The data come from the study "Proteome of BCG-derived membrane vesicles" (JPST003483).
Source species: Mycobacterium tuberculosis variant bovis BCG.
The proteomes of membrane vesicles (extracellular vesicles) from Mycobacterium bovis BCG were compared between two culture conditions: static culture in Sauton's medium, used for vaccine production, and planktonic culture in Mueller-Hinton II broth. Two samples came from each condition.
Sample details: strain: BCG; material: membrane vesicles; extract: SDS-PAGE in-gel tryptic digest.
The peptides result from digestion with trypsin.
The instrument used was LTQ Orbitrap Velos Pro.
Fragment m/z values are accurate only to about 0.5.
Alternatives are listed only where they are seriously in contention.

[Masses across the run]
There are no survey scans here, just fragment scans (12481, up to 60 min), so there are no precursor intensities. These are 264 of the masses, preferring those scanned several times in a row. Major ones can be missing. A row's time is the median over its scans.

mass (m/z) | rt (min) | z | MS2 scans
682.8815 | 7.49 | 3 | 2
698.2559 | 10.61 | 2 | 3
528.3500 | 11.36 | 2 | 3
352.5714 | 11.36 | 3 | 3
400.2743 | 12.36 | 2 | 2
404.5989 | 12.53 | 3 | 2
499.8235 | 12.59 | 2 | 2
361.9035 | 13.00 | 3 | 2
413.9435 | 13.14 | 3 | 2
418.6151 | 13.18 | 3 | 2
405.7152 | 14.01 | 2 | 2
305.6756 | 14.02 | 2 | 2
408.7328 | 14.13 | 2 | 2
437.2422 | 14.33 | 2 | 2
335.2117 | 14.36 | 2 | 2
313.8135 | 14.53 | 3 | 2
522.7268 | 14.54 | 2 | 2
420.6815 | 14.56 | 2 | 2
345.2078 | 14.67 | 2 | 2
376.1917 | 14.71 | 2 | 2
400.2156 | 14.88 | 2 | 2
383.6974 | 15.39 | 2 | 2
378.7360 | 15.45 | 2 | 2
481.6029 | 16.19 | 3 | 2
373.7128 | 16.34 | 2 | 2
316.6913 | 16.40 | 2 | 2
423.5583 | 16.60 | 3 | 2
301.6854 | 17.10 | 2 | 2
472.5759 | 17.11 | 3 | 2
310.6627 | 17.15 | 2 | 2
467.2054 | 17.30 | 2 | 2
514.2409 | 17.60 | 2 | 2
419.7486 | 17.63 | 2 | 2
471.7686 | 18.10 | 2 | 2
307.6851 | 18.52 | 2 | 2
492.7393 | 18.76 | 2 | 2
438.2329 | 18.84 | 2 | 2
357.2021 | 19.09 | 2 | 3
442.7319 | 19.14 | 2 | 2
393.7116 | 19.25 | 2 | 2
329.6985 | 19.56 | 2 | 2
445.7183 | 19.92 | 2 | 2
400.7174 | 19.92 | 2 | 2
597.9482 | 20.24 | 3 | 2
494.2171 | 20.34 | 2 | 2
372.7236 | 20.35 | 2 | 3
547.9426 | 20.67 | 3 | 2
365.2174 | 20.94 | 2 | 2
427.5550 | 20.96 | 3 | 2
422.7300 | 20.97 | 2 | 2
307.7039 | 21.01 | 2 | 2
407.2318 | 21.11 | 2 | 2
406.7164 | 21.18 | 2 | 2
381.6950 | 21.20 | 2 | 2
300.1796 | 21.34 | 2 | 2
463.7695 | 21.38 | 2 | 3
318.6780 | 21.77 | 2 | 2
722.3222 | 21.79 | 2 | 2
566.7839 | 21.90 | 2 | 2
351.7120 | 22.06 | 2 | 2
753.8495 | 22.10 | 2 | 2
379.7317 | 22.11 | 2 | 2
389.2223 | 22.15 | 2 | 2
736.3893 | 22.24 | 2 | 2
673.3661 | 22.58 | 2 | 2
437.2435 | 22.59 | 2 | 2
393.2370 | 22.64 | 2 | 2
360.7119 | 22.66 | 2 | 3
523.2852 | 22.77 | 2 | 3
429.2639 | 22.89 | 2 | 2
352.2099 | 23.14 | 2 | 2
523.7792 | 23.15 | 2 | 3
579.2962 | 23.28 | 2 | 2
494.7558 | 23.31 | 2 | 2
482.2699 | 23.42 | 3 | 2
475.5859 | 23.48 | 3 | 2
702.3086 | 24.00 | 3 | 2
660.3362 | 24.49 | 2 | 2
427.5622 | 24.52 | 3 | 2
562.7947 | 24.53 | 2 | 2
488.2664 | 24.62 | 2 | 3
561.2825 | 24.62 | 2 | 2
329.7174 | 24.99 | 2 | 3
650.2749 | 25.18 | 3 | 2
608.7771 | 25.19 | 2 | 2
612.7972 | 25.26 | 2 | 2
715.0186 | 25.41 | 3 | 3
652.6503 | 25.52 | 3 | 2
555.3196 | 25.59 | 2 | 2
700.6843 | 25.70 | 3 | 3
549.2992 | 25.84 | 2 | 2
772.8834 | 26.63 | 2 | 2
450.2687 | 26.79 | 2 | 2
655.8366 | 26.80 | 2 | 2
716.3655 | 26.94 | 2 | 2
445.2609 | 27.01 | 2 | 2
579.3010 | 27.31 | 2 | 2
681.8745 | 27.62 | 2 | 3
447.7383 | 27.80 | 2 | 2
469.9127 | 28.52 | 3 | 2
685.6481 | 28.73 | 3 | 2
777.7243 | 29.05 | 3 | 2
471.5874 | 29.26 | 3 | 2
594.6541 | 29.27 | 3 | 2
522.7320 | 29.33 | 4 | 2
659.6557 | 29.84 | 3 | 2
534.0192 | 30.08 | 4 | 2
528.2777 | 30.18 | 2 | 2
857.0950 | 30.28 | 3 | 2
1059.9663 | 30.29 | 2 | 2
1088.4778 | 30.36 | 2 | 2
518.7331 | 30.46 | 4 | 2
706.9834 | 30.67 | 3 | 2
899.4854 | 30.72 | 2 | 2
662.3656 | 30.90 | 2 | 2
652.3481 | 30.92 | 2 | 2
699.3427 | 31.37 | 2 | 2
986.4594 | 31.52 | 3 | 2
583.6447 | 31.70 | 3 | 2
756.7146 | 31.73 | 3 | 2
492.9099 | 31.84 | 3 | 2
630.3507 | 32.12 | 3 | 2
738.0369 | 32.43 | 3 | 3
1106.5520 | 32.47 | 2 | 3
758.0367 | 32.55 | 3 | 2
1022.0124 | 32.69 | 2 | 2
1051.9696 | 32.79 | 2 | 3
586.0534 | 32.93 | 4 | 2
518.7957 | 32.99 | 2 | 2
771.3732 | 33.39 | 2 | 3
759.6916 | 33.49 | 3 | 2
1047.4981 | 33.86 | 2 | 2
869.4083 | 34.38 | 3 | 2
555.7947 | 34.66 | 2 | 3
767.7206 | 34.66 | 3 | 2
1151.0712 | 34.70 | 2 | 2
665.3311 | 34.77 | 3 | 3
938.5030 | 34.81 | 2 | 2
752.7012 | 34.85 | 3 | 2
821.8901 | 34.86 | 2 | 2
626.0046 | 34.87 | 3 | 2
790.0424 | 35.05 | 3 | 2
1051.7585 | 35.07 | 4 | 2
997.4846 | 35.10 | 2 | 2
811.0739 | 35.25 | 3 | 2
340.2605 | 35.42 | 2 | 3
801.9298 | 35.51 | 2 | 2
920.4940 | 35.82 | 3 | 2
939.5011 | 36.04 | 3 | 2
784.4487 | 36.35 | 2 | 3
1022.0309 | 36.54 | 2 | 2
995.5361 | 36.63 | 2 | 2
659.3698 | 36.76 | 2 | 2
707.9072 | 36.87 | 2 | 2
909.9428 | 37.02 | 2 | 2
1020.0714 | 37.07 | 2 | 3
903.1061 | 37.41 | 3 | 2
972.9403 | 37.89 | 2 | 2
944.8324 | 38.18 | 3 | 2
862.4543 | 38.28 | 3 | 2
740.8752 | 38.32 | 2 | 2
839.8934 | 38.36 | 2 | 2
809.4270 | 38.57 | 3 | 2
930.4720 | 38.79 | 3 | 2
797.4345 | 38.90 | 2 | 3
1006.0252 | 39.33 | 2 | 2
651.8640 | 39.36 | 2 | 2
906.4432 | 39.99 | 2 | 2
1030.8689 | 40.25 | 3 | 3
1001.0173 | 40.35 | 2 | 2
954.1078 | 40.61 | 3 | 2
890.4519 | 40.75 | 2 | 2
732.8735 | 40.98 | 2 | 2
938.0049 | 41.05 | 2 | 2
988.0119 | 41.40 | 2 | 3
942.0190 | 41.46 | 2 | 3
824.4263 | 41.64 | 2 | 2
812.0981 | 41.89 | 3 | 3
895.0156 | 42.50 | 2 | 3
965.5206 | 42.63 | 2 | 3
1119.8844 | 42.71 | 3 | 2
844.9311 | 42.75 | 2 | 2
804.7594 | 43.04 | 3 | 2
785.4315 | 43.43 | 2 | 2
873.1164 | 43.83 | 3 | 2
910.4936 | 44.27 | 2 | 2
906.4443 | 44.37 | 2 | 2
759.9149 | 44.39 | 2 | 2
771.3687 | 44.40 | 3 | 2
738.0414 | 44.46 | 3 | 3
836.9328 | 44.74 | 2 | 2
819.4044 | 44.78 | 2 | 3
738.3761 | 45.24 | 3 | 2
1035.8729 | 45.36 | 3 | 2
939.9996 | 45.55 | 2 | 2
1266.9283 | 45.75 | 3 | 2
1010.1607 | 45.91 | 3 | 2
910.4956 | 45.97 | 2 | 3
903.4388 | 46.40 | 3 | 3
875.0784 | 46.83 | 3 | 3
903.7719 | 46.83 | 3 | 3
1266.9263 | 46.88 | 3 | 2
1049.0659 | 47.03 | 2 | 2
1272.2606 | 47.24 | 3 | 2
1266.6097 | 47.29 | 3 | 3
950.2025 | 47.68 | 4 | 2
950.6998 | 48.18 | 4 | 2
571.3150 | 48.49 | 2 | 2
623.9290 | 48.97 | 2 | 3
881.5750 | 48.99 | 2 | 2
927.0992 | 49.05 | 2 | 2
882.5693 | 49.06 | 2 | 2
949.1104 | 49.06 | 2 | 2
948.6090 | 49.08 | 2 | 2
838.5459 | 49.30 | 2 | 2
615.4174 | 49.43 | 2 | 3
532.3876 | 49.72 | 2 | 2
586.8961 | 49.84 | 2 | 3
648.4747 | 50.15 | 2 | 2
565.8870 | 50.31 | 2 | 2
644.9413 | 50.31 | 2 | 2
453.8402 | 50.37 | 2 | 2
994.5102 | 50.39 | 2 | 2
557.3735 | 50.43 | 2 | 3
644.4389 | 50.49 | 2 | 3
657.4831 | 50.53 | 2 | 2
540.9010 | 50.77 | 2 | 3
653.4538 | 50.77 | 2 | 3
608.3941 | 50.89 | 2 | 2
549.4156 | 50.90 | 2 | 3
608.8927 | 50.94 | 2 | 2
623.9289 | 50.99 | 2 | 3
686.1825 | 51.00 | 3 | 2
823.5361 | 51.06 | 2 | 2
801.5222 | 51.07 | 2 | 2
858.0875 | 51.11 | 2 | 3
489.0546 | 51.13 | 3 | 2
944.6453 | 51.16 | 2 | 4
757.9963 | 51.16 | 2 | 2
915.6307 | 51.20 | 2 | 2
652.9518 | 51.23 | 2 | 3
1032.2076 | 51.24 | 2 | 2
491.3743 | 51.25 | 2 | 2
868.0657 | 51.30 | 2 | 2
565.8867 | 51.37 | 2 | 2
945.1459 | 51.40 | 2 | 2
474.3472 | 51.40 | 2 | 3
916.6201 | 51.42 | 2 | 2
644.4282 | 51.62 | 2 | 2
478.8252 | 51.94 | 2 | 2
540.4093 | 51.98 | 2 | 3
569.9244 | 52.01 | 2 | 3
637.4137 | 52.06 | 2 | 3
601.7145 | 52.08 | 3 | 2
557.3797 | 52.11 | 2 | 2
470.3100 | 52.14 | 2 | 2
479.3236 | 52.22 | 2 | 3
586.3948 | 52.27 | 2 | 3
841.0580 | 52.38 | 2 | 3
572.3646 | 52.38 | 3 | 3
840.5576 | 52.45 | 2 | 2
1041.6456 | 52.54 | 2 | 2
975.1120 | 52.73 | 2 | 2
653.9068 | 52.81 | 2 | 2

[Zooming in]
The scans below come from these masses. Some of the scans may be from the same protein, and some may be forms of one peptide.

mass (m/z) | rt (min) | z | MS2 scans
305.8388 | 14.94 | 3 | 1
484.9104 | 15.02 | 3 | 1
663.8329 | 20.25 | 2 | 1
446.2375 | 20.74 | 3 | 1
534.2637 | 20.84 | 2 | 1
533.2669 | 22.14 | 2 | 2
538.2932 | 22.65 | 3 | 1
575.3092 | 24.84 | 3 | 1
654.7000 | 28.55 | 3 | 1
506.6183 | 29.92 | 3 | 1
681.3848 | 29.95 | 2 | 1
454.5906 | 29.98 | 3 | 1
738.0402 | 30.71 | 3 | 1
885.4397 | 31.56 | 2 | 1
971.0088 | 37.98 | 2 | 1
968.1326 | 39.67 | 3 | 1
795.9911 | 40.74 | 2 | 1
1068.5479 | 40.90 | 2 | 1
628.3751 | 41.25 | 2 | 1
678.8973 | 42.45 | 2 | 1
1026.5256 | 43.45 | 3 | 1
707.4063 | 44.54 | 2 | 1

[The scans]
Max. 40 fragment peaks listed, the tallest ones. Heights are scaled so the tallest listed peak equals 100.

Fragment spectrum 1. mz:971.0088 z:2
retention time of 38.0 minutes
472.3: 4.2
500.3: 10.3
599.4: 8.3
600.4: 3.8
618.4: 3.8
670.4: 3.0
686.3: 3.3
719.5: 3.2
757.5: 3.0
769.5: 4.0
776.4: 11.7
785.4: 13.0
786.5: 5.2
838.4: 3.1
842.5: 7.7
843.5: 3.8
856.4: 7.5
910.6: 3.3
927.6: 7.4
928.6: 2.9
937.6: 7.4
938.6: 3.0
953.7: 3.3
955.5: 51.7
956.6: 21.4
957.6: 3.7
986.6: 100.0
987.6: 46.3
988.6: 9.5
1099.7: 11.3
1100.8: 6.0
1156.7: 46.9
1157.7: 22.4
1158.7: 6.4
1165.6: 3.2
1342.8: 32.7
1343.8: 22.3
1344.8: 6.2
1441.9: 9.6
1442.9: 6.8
Fragment assignments: 618.4 y(6), 719.5 y(7), 776.4 y(8), 986.6 y(10), 1099.7 y(11), 1156.7 y(12), 1342.8 y(13), 1441.9 y(14), 500.3 b(5), 599.4 b(6), 785.4 b(7), 842.5 b(8), 955.5 b(9), 1165.6 b(11), 937.6 b(9)-H2O, 472.3 a(5), 757.5 a(7), 927.6 a(9), 786.5 b(7) isotope, 843.5 b(8) isotope, 938.6 b(9)-H2O isotope, 956.6 b(9) isotope, 987.6 y(10) isotope, 1100.8 y(11) isotope, 1157.7 y(12) isotope, 1343.8 y(13) isotope, 1442.9 y(14) isotope
First choice: VADDVVWGLPLGTTADVGR, probability 90%
Protein: Uncharacterized ABC transporter ATP-binding protein Rv2326c (Rv2326c, P9WQI7)

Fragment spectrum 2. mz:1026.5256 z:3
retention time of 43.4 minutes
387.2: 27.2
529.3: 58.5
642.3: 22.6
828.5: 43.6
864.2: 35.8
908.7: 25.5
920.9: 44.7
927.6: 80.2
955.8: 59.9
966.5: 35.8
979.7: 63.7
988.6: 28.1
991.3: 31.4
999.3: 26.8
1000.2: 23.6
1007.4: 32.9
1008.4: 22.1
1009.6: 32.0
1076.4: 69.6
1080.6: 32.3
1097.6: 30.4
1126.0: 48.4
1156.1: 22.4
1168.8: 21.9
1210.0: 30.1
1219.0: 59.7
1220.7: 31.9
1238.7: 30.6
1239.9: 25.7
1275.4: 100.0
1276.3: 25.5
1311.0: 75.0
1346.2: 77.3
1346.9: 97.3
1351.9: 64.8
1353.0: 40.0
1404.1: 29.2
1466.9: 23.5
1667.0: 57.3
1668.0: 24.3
Fragment assignments: 387.2 y(3), 529.3 y(5), 642.3 y(6), 828.5 y(8), 927.6 y(9), 1097.6 y(11), 1168.8 y(12), 864.2 y(17)++, 920.9 y(18)++, 999.3 y(20)++, 908.7 b(9), 979.7 b(10), 1080.6 b(11), 1238.7 b(13), 1351.9 b(14), 1466.9 b(15), 1667.0 b(17), 955.8 b(19)++, 991.3 b(20)++, 1076.4 b(22)++, 1126.0 b(23)++, 1219.0 b(25)++, 1275.4 b(26)++, 1311.0 b(27)++, 1346.2 b(28)++, 1404.1 b(29)++, 1220.7 b(13)-H2O, 1210.0 b(25)-H2O++, 1239.9 b(13) isotope, 1353.0 b(14) isotope, 1668.0 b(17) isotope
First choice: AAPVLLVDEATSALDAENEAAVVDALAADPR, probability 99%
Protein: Mycobactin import ATP-binding/permease protein IrtB (irtB, P9WQJ7)

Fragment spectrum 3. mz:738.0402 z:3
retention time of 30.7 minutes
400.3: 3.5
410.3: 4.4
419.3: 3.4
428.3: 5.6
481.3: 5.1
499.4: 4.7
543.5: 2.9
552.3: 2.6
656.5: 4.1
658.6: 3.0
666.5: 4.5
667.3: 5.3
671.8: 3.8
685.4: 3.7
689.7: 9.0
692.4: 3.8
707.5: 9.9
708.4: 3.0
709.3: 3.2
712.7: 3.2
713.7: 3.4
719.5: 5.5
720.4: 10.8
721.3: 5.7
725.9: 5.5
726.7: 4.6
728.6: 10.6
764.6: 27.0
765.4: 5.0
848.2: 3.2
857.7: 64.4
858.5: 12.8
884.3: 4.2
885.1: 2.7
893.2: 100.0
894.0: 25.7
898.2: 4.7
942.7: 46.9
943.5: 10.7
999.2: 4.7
Fragment assignments: 419.3 y(3), 707.5 y(12)++, 764.6 y(13)++, 857.7 y(14)++, 893.2 y(15)++, 942.7 y(16)++, 428.3 b(5), 499.4 b(6), 685.4 b(7), 410.3 b(5)-H2O, 481.3 b(6)-H2O
First choice: AGSLVAWNAEQSGH[Carbamidomethyl]TQVPFR, probability 50%; or AGSLVAWNAE[Carbamidomethyl]QSGHTQVPFR, probability 15%
Protein: Probable M18 family aminopeptidase 2 (apeB, P9WHT1), if the peptide is right

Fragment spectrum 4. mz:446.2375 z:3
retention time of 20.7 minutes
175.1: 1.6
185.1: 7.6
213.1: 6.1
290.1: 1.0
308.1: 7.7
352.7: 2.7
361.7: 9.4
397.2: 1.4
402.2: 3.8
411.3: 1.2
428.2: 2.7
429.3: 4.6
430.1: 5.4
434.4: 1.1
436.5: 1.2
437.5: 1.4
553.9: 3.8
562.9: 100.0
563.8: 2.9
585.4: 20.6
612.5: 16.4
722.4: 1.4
Fragment assignments: no assignments
First choice: unknown

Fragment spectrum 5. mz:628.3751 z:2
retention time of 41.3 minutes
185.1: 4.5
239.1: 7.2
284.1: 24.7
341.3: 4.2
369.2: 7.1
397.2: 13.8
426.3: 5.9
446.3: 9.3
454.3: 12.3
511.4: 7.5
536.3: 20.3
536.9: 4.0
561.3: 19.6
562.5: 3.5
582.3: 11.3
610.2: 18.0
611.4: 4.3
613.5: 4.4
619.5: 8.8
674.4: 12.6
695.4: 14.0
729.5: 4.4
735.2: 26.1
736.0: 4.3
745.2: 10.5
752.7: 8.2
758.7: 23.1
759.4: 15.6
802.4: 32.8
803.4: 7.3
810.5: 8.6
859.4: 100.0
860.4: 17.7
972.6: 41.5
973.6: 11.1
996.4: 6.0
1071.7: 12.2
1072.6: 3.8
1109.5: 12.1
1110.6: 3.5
Fragment assignments: 446.3 y(3), 561.3 y(4), 674.4 y(5), 745.2 y(6), 802.4 y(7), 859.4 y(8), 972.6 y(9), 1071.7 y(10), 536.3 y(10)++, 185.1 b(2), 284.1 b(3), 397.2 b(4), 454.3 b(5), 511.4 b(6), 582.3 b(7), 695.4 b(8), 810.5 b(9), 996.4 b(10), 1109.5 b(11), 369.2 a(4), 426.3 a(5), 619.5 prec-H2O++, 803.4 y(7) isotope, 860.4 y(8) isotope, 973.6 y(9) isotope, 1072.6 y(10) isotope, 1110.6 b(11) isotope
First choice: ALVLGGALDWLK, probability 99%
Protein: Serine/threonine-protein kinase PknG (pknG, P9WI73)

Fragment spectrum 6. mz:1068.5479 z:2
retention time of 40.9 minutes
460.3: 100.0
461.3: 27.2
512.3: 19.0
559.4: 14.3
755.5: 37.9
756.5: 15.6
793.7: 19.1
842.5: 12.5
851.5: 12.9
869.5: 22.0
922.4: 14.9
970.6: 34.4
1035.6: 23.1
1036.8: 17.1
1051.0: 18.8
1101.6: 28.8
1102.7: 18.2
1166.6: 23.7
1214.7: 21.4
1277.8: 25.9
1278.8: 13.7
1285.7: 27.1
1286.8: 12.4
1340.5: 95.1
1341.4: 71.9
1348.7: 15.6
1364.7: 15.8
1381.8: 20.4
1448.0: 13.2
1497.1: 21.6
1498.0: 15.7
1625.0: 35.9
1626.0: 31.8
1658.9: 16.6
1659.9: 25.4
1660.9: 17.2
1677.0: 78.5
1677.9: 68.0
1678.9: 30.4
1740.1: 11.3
Fragment assignments: 460.3 y(4), 559.4 y(5), 755.5 y(7), 869.5 y(8), 970.6 y(9), 1101.6 y(10), 1214.7 y(11), 1285.7 y(12), 1625.0 y(15), 512.3 b(5), 851.5 b(8), 922.4 b(9), 1035.6 b(10), 1166.6 b(11), 1381.8 b(13), 1677.0 b(16), 1364.7 b(13)-NH3, 1658.9 b(16)-H2O, 1659.9 b(16)-NH3, 461.3 y(4) isotope, 756.5 y(7) isotope, 1102.7 y(10) isotope, 1286.8 y(12) isotope, 1626.0 y(15) isotope, 1660.9 b(16)-NH3 isotope, 1677.9 b(16) isotope
First choice: APDIDPLEALMTNPVVPESK, probability 99%
Protein: Serine/threonine-protein kinase PknG (pknG, P9WI73)

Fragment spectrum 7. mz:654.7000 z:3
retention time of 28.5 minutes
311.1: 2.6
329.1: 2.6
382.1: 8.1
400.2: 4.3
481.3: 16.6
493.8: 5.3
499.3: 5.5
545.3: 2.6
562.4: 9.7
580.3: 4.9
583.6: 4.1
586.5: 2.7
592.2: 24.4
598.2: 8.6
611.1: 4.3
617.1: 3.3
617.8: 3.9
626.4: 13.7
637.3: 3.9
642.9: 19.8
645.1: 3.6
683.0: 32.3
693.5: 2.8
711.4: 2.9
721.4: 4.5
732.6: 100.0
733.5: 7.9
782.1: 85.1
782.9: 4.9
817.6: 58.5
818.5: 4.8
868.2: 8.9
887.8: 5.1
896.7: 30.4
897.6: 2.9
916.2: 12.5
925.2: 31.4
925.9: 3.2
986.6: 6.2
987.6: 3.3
Fragment assignments: 545.3 y(5), 986.6 y(9), 493.8 y(9)++, 562.4 y(10)++, 626.4 y(11)++, 683.0 y(12)++, 732.6 y(13)++, 782.1 y(14)++, 817.6 y(15)++, 868.2 y(16)++, 896.7 y(17)++, 925.2 y(18)++, 329.1 b(4), 400.2 b(5), 499.3 b(6), 711.4 b(8), 592.2 y(17)-H2O+++, 916.2 y(18)-H2O++, 311.1 b(4)-H2O, 382.1 b(5)-H2O, 481.3 b(6)-H2O, 580.3 b(7)-H2O, 693.5 b(8)-H2O, 598.2 b(7) or y(17)+++, 987.6 y(9) isotope
First choice: LGGTAVVLQHPESQVLGTR, probability 99%
Protein: Uncharacterized ABC transporter ATP-binding protein Rv2326c (Rv2326c, P9WQI7)

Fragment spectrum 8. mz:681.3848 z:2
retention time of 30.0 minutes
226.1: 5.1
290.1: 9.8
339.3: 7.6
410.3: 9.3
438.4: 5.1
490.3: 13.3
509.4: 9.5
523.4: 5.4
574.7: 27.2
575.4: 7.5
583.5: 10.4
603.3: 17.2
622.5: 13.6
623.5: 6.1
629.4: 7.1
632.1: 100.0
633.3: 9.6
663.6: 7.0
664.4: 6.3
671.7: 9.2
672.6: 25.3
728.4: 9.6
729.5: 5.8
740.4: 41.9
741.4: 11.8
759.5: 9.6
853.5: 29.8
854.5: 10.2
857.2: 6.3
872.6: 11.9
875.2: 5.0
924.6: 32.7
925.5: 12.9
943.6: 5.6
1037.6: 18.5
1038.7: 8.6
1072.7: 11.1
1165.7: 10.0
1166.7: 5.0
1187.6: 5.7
Fragment assignments: 290.1 y(2), 490.3 y(4), 603.3 y(5), 740.4 y(6), 853.5 y(7), 924.6 y(8), 1037.6 y(9), 1165.7 y(10), 583.5 y(10)++, 632.1 y(11)++, 438.4 b(4), 509.4 b(5), 622.5 b(6), 759.5 b(7), 872.6 b(8), 943.6 b(9), 1072.7 b(10), 1187.6 b(11), 410.3 a(4), 672.6 prec-H2O++, 623.5 b(6) isotope, 741.4 y(6) isotope, 854.5 y(7) isotope, 925.5 y(8) isotope, 1038.7 y(9) isotope, 1166.7 y(10) isotope
First choice: VPQLAIHLAEDR, probability 99%
Protein: Probable M18 family aminopeptidase 2 (apeB, P9WHT1)

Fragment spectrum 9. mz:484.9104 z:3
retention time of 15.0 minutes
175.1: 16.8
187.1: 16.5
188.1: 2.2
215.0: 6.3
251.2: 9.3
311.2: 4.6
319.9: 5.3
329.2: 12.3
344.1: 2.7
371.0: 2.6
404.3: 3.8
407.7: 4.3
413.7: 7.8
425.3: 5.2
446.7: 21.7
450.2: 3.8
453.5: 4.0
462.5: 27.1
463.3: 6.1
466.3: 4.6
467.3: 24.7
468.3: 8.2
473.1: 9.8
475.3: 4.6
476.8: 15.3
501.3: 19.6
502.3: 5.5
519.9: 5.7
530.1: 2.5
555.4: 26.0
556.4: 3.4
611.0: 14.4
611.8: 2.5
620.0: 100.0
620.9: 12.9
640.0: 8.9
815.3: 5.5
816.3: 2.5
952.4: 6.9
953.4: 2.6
Fragment assignments: 175.1 y(1), 404.3 y(3), 501.3 y(4), 251.2 y(4)++, 319.9 y(5)++, 462.5 y(7)++, 519.9 y(8)++, 555.4 y(9)++, 620.0 y(10)++, 446.7 y(11)+++, 215.0 b(2), 344.1 b(3), 530.1 b(5), 815.3 b(7), 952.4 b(8), 476.8 b(8)++, 640.0 b(11)++, 611.0 y(10)-H2O++, 187.1 a(2), 502.3 y(4) isotope, 816.3 b(7) isotope, 953.4 b(8) isotope
First choice: DVEADREHPTKR, probability 99%
Protein: Decaprenyl-phosphate phosphoribosyltransferase (Rv3806c, P9WFR5)

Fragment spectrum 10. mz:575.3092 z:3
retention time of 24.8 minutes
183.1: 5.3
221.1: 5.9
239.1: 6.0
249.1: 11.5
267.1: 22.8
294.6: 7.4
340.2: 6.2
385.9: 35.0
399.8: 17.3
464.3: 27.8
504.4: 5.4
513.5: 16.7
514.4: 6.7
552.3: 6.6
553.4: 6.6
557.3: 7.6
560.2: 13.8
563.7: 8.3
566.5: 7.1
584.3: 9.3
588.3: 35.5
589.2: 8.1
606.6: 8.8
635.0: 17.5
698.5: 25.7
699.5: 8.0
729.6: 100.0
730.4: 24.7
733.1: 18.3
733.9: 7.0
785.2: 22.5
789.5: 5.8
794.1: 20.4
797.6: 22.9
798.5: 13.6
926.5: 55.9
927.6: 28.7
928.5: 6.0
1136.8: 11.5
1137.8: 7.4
Fragment assignments: 513.5 y(5), 584.3 y(6), 698.5 y(7), 797.6 y(8), 926.5 y(9), 1136.8 y(11), 729.6 y(14)++, 794.1 y(15)++, 267.1 b(2), 588.3 b(5), 294.6 b(5)++, 606.6 b(11)++, 635.0 b(12)++, 733.1 b(14)++, 789.5 b(15)++, 566.5 y(6)-H2O, 785.2 y(15)-H2O++, 249.1 b(2)-H2O, 239.1 a(2), 514.4 y(5) isotope, 589.2 b(5) isotope, 699.5 y(7) isotope, 1137.8 y(11) isotope
First choice: HEPSHPIEVNAGPVLK, probability 99%
Protein: Probable M18 family aminopeptidase 2 (apeB, P9WHT1)

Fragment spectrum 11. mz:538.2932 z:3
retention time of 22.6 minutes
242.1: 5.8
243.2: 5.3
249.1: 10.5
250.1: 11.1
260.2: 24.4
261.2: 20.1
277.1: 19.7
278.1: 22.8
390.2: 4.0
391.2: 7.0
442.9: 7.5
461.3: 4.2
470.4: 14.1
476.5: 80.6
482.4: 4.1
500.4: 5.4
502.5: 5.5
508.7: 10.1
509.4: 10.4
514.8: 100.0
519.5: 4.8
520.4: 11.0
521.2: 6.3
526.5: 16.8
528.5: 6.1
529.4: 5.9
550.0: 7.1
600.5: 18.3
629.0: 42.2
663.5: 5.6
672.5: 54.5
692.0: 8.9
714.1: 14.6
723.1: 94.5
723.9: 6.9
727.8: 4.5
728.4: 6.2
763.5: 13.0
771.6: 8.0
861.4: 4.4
Fragment assignments: 728.4 y(8), 500.4 y(10)++, 550.0 y(11)++, 600.5 y(12)++, 629.0 y(13)++, 672.5 y(14)++, 723.1 y(15)++, 771.6 y(16)++, 514.8 y(16)+++, 520.4 b(11)++, 663.5 y(14)-H2O++, 714.1 y(15)-H2O++, 242.1 a(3)
First choice: APTSGTVDRPGTVGLGK, probability 98%
Protein: Uncharacterized ABC transporter ATP-binding protein Rv2326c (Rv2326c, P9WQI7)

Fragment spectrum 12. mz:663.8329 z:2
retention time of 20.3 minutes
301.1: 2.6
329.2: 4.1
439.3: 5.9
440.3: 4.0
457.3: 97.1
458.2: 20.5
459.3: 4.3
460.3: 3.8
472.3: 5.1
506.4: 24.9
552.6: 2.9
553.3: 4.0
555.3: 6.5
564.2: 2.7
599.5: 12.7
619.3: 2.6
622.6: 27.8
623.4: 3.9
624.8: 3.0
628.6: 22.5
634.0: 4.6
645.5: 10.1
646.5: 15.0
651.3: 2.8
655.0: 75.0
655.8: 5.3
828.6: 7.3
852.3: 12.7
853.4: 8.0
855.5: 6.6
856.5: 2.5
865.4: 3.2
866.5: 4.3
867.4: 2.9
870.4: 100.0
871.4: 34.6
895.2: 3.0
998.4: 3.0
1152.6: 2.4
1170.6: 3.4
Fragment assignments: 329.2 y(3), 457.3 y(4), 855.5 y(7), 506.4 y(8)++, 599.5 y(10)++, 472.3 b(4), 870.4 b(7), 998.4 b(8), 1152.6 b(10), 439.3 y(4)-H2O, 651.3 y(6)-H2O, 852.3 b(7)-H2O, 655.0 prec-H2O++, 458.2 y(4) isotope, 853.4 b(7)-H2O isotope, 856.5 y(7) isotope, 871.4 b(7) isotope
First choice: EADRWPDKPGR, probability 99%
Protein: Probable M18 family aminopeptidase 2 (apeB, P9WHT1)

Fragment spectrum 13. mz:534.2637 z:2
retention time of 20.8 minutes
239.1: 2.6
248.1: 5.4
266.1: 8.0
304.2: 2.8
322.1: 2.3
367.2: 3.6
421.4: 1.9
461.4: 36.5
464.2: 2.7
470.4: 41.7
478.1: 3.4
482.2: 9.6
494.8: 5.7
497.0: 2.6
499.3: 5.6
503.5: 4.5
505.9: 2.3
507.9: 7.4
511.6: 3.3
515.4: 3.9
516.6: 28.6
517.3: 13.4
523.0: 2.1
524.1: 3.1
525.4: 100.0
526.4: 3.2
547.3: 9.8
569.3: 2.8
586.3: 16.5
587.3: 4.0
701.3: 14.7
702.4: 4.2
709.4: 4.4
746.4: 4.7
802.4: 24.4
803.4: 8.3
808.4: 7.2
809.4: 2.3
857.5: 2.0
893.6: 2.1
Fragment assignments: 499.3 y(4), 586.3 y(5), 701.3 y(6), 802.4 y(7), 470.4 y(8)++, 266.1 b(3), 367.2 b(4), 482.2 b(5), 461.4 y(8)-H2O++, 248.1 b(3)-H2O, 464.2 b(5)-H2O, 525.4 prec-H2O++, 587.3 y(5) isotope, 702.4 y(6) isotope, 803.4 y(7) isotope
First choice: GAHTDSPNLR, probability 99%
Protein: Probable M18 family aminopeptidase 2 (apeB, P9WHT1)

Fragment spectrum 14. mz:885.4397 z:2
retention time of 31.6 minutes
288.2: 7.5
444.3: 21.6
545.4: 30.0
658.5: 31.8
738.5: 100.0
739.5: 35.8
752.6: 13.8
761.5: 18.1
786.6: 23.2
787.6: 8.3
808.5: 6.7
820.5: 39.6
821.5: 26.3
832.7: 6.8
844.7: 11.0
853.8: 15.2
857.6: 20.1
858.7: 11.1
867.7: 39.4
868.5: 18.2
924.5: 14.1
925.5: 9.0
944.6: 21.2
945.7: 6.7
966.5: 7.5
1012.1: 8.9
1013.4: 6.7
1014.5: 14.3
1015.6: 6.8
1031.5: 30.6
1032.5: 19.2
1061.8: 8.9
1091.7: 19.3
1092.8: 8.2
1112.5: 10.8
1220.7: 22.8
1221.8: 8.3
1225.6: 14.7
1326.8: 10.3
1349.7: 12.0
Fragment assignments: 288.2 y(2), 444.3 y(4), 545.4 y(5), 658.5 y(6), 786.6 y(7), 857.6 y(8), 944.6 y(9), 1091.7 y(10), 1220.7 y(11), 1349.7 y(12), 761.5 y(14)++, 1112.5 b(10), 1225.6 b(11), 1326.8 b(12), 752.6 y(14)-H2O++, 808.5 b(7)-H2O, 966.5 b(9)-H2O, 787.6 y(7) isotope, 858.7 y(8) isotope, 945.7 y(9) isotope, 1092.8 y(10) isotope, 1221.8 y(11) isotope
First choice: FTTAEEM[Oxidation]SAQLTGVLR, probability 99%
Protein: Serine/threonine-protein kinase PknG (pknG, P9WI73)

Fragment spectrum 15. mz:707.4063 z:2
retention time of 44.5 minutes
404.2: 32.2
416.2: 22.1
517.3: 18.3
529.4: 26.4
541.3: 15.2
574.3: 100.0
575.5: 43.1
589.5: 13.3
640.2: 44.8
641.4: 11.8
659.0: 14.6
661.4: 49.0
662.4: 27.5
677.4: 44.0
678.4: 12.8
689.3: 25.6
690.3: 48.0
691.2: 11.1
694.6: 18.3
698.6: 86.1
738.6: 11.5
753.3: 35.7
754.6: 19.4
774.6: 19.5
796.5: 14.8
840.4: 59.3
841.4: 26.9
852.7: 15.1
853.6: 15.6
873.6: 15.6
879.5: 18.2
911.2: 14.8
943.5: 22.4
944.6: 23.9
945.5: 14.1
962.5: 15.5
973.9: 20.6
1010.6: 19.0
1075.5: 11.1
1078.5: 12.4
Fragment assignments: 404.2 y(3), 517.3 y(4), 574.3 y(5), 661.4 y(6), 774.6 y(7), 873.6 y(8), 944.6 y(9), 529.4 y(10)++, 541.3 b(5), 640.2 b(6), 753.3 b(7), 840.4 b(8), 1010.6 b(10), 879.5 b(9)-H2O, 698.6 prec-H2O++, 575.5 y(5) isotope, 641.4 b(6) isotope, 662.4 y(6) isotope, 841.4 b(8) isotope, 945.5 y(9) isotope
First choice: [Carbamidomethyl]-DALLAVLSGLTQR, probability 70%
Protein: Uncharacterized ABC transporter ATP-binding protein Rv2326c (Rv2326c, P9WQI7), if the peptide is right

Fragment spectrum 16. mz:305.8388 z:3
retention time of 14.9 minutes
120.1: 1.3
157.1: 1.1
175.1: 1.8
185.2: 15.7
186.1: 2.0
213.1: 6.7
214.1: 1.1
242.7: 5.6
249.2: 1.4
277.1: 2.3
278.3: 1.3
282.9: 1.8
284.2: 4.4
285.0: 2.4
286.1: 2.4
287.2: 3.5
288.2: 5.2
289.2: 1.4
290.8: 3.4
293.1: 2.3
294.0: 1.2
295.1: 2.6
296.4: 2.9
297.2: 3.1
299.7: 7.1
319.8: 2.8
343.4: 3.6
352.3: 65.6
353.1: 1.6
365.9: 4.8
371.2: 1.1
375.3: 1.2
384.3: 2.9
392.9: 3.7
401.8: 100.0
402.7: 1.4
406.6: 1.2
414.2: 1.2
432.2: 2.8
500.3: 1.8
Fragment assignments: 432.2 y(3), 352.3 y(5)++, 401.8 y(6)++, 213.1 b(2), 242.7 b(4)++, 185.2 a(2) or b(3)++
First choice: LVRDEQR, probability 99%
Protein: Cell division ATP-binding protein FtsE (ftsE, O05779)

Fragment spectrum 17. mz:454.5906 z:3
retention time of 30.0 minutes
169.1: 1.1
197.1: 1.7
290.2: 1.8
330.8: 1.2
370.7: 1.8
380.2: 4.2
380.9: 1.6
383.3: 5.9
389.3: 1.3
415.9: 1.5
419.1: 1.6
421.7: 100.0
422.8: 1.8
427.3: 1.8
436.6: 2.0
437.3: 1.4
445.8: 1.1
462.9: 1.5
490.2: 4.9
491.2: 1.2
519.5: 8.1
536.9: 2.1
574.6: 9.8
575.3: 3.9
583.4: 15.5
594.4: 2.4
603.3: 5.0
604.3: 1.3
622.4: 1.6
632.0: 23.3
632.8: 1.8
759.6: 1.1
The same neutral mass as scan 8, at another charge and at about the same time. Recurring here: scan 8's b(6), y(4), y(5), y(10)++ and y(11)++.
Fragment assignments: 490.2 y(4), 603.3 y(5), 519.5 y(9)++, 583.4 y(10)++, 632.0 y(11)++, 421.7 y(11)+++, 622.4 b(6), 380.2 b(7)++, 536.9 b(10)++, 594.4 b(11)++, 574.6 y(10)-H2O++ or y(10)-NH3++
First choice: VPQLAIHLAEDR, probability 99%
Protein: Probable M18 family aminopeptidase 2 (apeB, P9WHT1)

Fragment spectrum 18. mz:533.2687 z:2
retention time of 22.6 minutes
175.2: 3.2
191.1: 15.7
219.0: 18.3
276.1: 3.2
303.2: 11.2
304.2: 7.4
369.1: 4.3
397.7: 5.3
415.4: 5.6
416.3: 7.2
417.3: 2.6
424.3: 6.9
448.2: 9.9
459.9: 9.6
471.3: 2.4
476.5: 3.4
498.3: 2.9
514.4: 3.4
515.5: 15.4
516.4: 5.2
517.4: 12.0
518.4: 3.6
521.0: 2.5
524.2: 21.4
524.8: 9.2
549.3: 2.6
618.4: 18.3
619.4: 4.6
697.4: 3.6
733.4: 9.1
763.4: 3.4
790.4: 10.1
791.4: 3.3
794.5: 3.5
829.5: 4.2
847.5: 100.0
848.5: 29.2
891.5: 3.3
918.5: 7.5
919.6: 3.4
Fragment assignments: 175.2 y(1), 303.2 y(2), 416.3 y(3), 517.4 y(4), 618.4 y(5), 733.4 y(6), 790.4 y(7), 847.5 y(8), 424.3 y(8)++, 918.5 y(9), 459.9 y(9)++, 219.0 b(2), 276.1 b(3), 448.2 b(5), 549.3 b(6), 763.4 b(8), 891.5 b(9), 829.5 y(8)-H2O, 191.1 a(2), 524.2 prec-H2O++, 417.3 y(3) isotope, 518.4 y(4) isotope, 619.4 y(5) isotope, 791.4 y(7) isotope, 848.5 y(8) isotope, 919.6 y(9) isotope
First choice: FAGGDTTLQR, probability 99%
Protein: Membrane protein (A4S10_02003, A0A045IV63)

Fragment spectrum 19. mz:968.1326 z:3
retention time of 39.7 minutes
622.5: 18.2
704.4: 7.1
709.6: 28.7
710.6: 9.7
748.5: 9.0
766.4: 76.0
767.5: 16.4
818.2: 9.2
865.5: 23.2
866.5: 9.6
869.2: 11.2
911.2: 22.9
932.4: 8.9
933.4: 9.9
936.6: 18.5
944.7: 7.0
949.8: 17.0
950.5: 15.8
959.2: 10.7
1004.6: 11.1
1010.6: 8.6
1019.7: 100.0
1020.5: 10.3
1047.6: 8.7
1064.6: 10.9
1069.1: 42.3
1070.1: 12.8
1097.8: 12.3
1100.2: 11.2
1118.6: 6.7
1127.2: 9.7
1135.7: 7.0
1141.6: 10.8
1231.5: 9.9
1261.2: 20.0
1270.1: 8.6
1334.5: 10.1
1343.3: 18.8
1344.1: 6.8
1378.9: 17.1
Fragment assignments: 622.5 y(6), 766.4 y(8), 865.5 y(9), 936.6 y(10), 1064.6 y(11), 1100.2 y(21)++, 1135.7 y(22)++, 704.4 b(7), 1004.6 b(10), 1118.6 b(11), 1231.5 b(12), 1019.7 b(19)++, 1069.1 b(20)++, 1097.8 b(21)++, 1343.3 b(26)++, 1378.9 b(27)++, 748.5 y(8)-H2O, 1047.6 y(11)-NH3, 911.2 b(17)-H2O++, 1010.6 b(19)-H2O++, 767.5 y(8) isotope, 866.5 y(9) isotope
First choice: IVSFDAAGGWNIEEEGYQAVGSGSLFAK, probability 90%
Protein: Proteasome subunit beta (prcB, P9WHT9)

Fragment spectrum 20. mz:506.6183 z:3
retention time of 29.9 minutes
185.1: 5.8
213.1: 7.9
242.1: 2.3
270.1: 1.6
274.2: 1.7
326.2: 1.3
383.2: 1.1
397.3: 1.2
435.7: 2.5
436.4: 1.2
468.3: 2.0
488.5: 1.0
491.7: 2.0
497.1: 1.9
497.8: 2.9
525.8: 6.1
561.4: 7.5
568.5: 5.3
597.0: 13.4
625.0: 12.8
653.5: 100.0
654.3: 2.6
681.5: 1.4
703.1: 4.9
Fragment assignments: 525.8 y(9)++, 561.4 y(10)++, 597.0 y(11)++, 653.5 y(12)++, 703.1 y(13)++, 213.1 b(2), 185.1 a(2)
First choice: IVLAAGGTREDFLR, probability 99%
Protein: Probable M18 family aminopeptidase 2 (apeB, P9WHT1)

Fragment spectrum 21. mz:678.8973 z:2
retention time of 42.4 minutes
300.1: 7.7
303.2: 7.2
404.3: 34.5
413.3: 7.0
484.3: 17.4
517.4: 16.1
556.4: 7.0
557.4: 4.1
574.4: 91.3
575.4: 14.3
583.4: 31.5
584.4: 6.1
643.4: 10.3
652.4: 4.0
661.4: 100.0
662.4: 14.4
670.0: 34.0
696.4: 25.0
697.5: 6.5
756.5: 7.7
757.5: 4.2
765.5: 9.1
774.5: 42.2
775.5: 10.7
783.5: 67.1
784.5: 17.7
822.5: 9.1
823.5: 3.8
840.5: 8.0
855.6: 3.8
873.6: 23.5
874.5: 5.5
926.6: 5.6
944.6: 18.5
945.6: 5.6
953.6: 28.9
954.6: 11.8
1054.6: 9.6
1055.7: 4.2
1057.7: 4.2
Fragment assignments: 303.2 y(2), 404.3 y(3), 517.4 y(4), 574.4 y(5), 661.4 y(6), 774.5 y(7), 873.6 y(8), 944.6 y(9), 1057.7 y(10), 300.1 b(3), 413.3 b(4), 484.3 b(5), 583.4 b(6), 696.4 b(7), 783.5 b(8), 840.5 b(9), 953.6 b(10), 1054.6 b(11), 556.4 y(5)-H2O, 643.4 y(6)-H2O, 756.5 y(7)-H2O, 855.6 y(8)-H2O, 926.6 y(9)-H2O, 765.5 b(8)-H2O, 822.5 b(9)-H2O, 670.0 prec-H2O++, 575.4 y(5) isotope, 584.4 b(6) isotope, 662.4 y(6) isotope, 697.5 b(7) isotope, 775.5 y(7) isotope, 784.5 b(8) isotope, 823.5 b(9)-H2O isotope, 874.5 y(8) isotope, 945.6 y(9) isotope, 954.6 b(10) isotope, 1055.7 b(11) isotope
First choice: DALLAVLSGLTQR, probability 99%
Protein: Uncharacterized ABC transporter ATP-binding protein Rv2326c (Rv2326c, P9WQI7)

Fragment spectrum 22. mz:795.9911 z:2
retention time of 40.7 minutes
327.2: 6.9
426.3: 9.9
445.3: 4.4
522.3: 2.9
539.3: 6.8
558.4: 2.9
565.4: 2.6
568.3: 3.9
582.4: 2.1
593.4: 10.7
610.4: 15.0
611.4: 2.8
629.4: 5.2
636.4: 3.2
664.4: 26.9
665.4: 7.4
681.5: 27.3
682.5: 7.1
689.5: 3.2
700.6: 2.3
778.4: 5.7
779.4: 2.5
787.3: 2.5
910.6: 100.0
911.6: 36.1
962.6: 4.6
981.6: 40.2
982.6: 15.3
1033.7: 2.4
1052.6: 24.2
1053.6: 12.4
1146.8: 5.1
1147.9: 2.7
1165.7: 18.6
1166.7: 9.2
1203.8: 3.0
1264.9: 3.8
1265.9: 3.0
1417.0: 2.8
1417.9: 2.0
Fragment assignments: 445.3 y(5), 558.4 y(6), 629.4 y(7), 700.6 y(8), 910.6 y(10), 981.6 y(11), 1052.6 y(12), 1165.7 y(13), 1264.9 y(14), 689.5 y(15)++, 327.2 b(3), 426.3 b(4), 539.3 b(5), 610.4 b(6), 681.5 b(7), 778.4 b(8), 962.6 b(10), 1033.7 b(11), 1146.8 b(12), 1203.8 b(13), 1417.0 b(16), 522.3 b(5)-NH3, 593.4 b(6)-NH3, 664.4 b(7)-NH3, 582.4 a(6), 665.4 b(7)-NH3 isotope, 779.4 b(8) isotope, 911.6 y(10) isotope, 982.6 y(11) isotope, 1053.6 y(12) isotope, 1147.9 b(12) isotope, 1166.7 y(13) isotope, 1265.9 y(14) isotope, 1417.9 b(16) isotope
First choice: NVLVLAAPLAALGGGVR, probability 99%
Protein: Decaprenyl-phosphate phosphoribosyltransferase (Rv3806c, P9WFR5)

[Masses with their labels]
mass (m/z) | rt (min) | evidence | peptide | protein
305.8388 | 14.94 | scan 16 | LVRDEQR | ftsE
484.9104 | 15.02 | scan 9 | DVEADREHPTKR | Rv3806c
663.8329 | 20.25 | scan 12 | EADRWPDKPGR | apeB
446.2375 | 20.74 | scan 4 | unassigned | -
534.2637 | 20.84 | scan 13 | GAHTDSPNLR | apeB
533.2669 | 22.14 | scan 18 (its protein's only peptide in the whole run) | FAGGDTTLQR | Membrane protein (A0A045IV63) (rests on one peptide)
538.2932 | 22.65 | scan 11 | APTSGTVDRPGTVGLGK | Rv2326c
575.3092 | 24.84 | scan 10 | HEPSHPIEVNAGPVLK | apeB
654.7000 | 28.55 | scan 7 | LGGTAVVLQHPESQVLGTR | Rv2326c
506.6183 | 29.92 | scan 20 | IVLAAGGTREDFLR | apeB
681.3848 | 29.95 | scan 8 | VPQLAIHLAEDR | apeB
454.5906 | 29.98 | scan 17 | VPQLAIHLAEDR | apeB
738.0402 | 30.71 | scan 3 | AGSLVAWNAEQSGH[Carbamidomethyl]TQVPFR (uncertain) | apeB, if the peptide is right
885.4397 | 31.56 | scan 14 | FTTAEEM[Oxidation]SAQLTGVLR | pknG
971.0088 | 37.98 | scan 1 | VADDVVWGLPLGTTADVGR | Rv2326c
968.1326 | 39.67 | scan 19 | IVSFDAAGGWNIEEEGYQAVGSGSLFAK | prcB
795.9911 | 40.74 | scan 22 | NVLVLAAPLAALGGGVR | Rv3806c
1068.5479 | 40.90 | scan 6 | APDIDPLEALMTNPVVPESK | pknG
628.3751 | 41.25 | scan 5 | ALVLGGALDWLK | pknG
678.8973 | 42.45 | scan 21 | DALLAVLSGLTQR | Rv2326c
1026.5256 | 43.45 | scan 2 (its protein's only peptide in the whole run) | AAPVLLVDEATSALDAENEAAVVDALAADPR | irtB (rests on one peptide)
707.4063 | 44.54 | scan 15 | [Carbamidomethyl]-DALLAVLSGLTQR (uncertain) | Rv2326c, if the peptide is right

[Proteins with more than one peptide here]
- Scans 1, 7, 11 and 21: 4 peptides of Uncharacterized ABC transporter ATP-binding protein Rv2326c (Rv2326c, P9WQI7). These scans cover residues 302-356 and 410-422 of its 697 residues. Scan 15 may belong here too.
- Scans 5, 6 and 14: 3 peptides of Serine/threonine-protein kinase PknG (pknG, P9WI73). These scans cover residues 84-103, 382-397 and 683-694 of its 750 residues.
- Scans 8, 10, 12, 13, 17 and 20: 5 peptides of Probable M18 family aminopeptidase 2 (apeB, P9WHT1). These scans cover residues 39-49, 77-86, 147-158, 286-299 and 323-338 of its 433 residues. Scan 3 may belong here too.
- Scans 9 and 22: 2 peptides of Decaprenyl-phosphate phosphoribosyltransferase (Rv3806c, P9WFR5). These scans cover residues 29-45 and 77-88 of its 302 residues.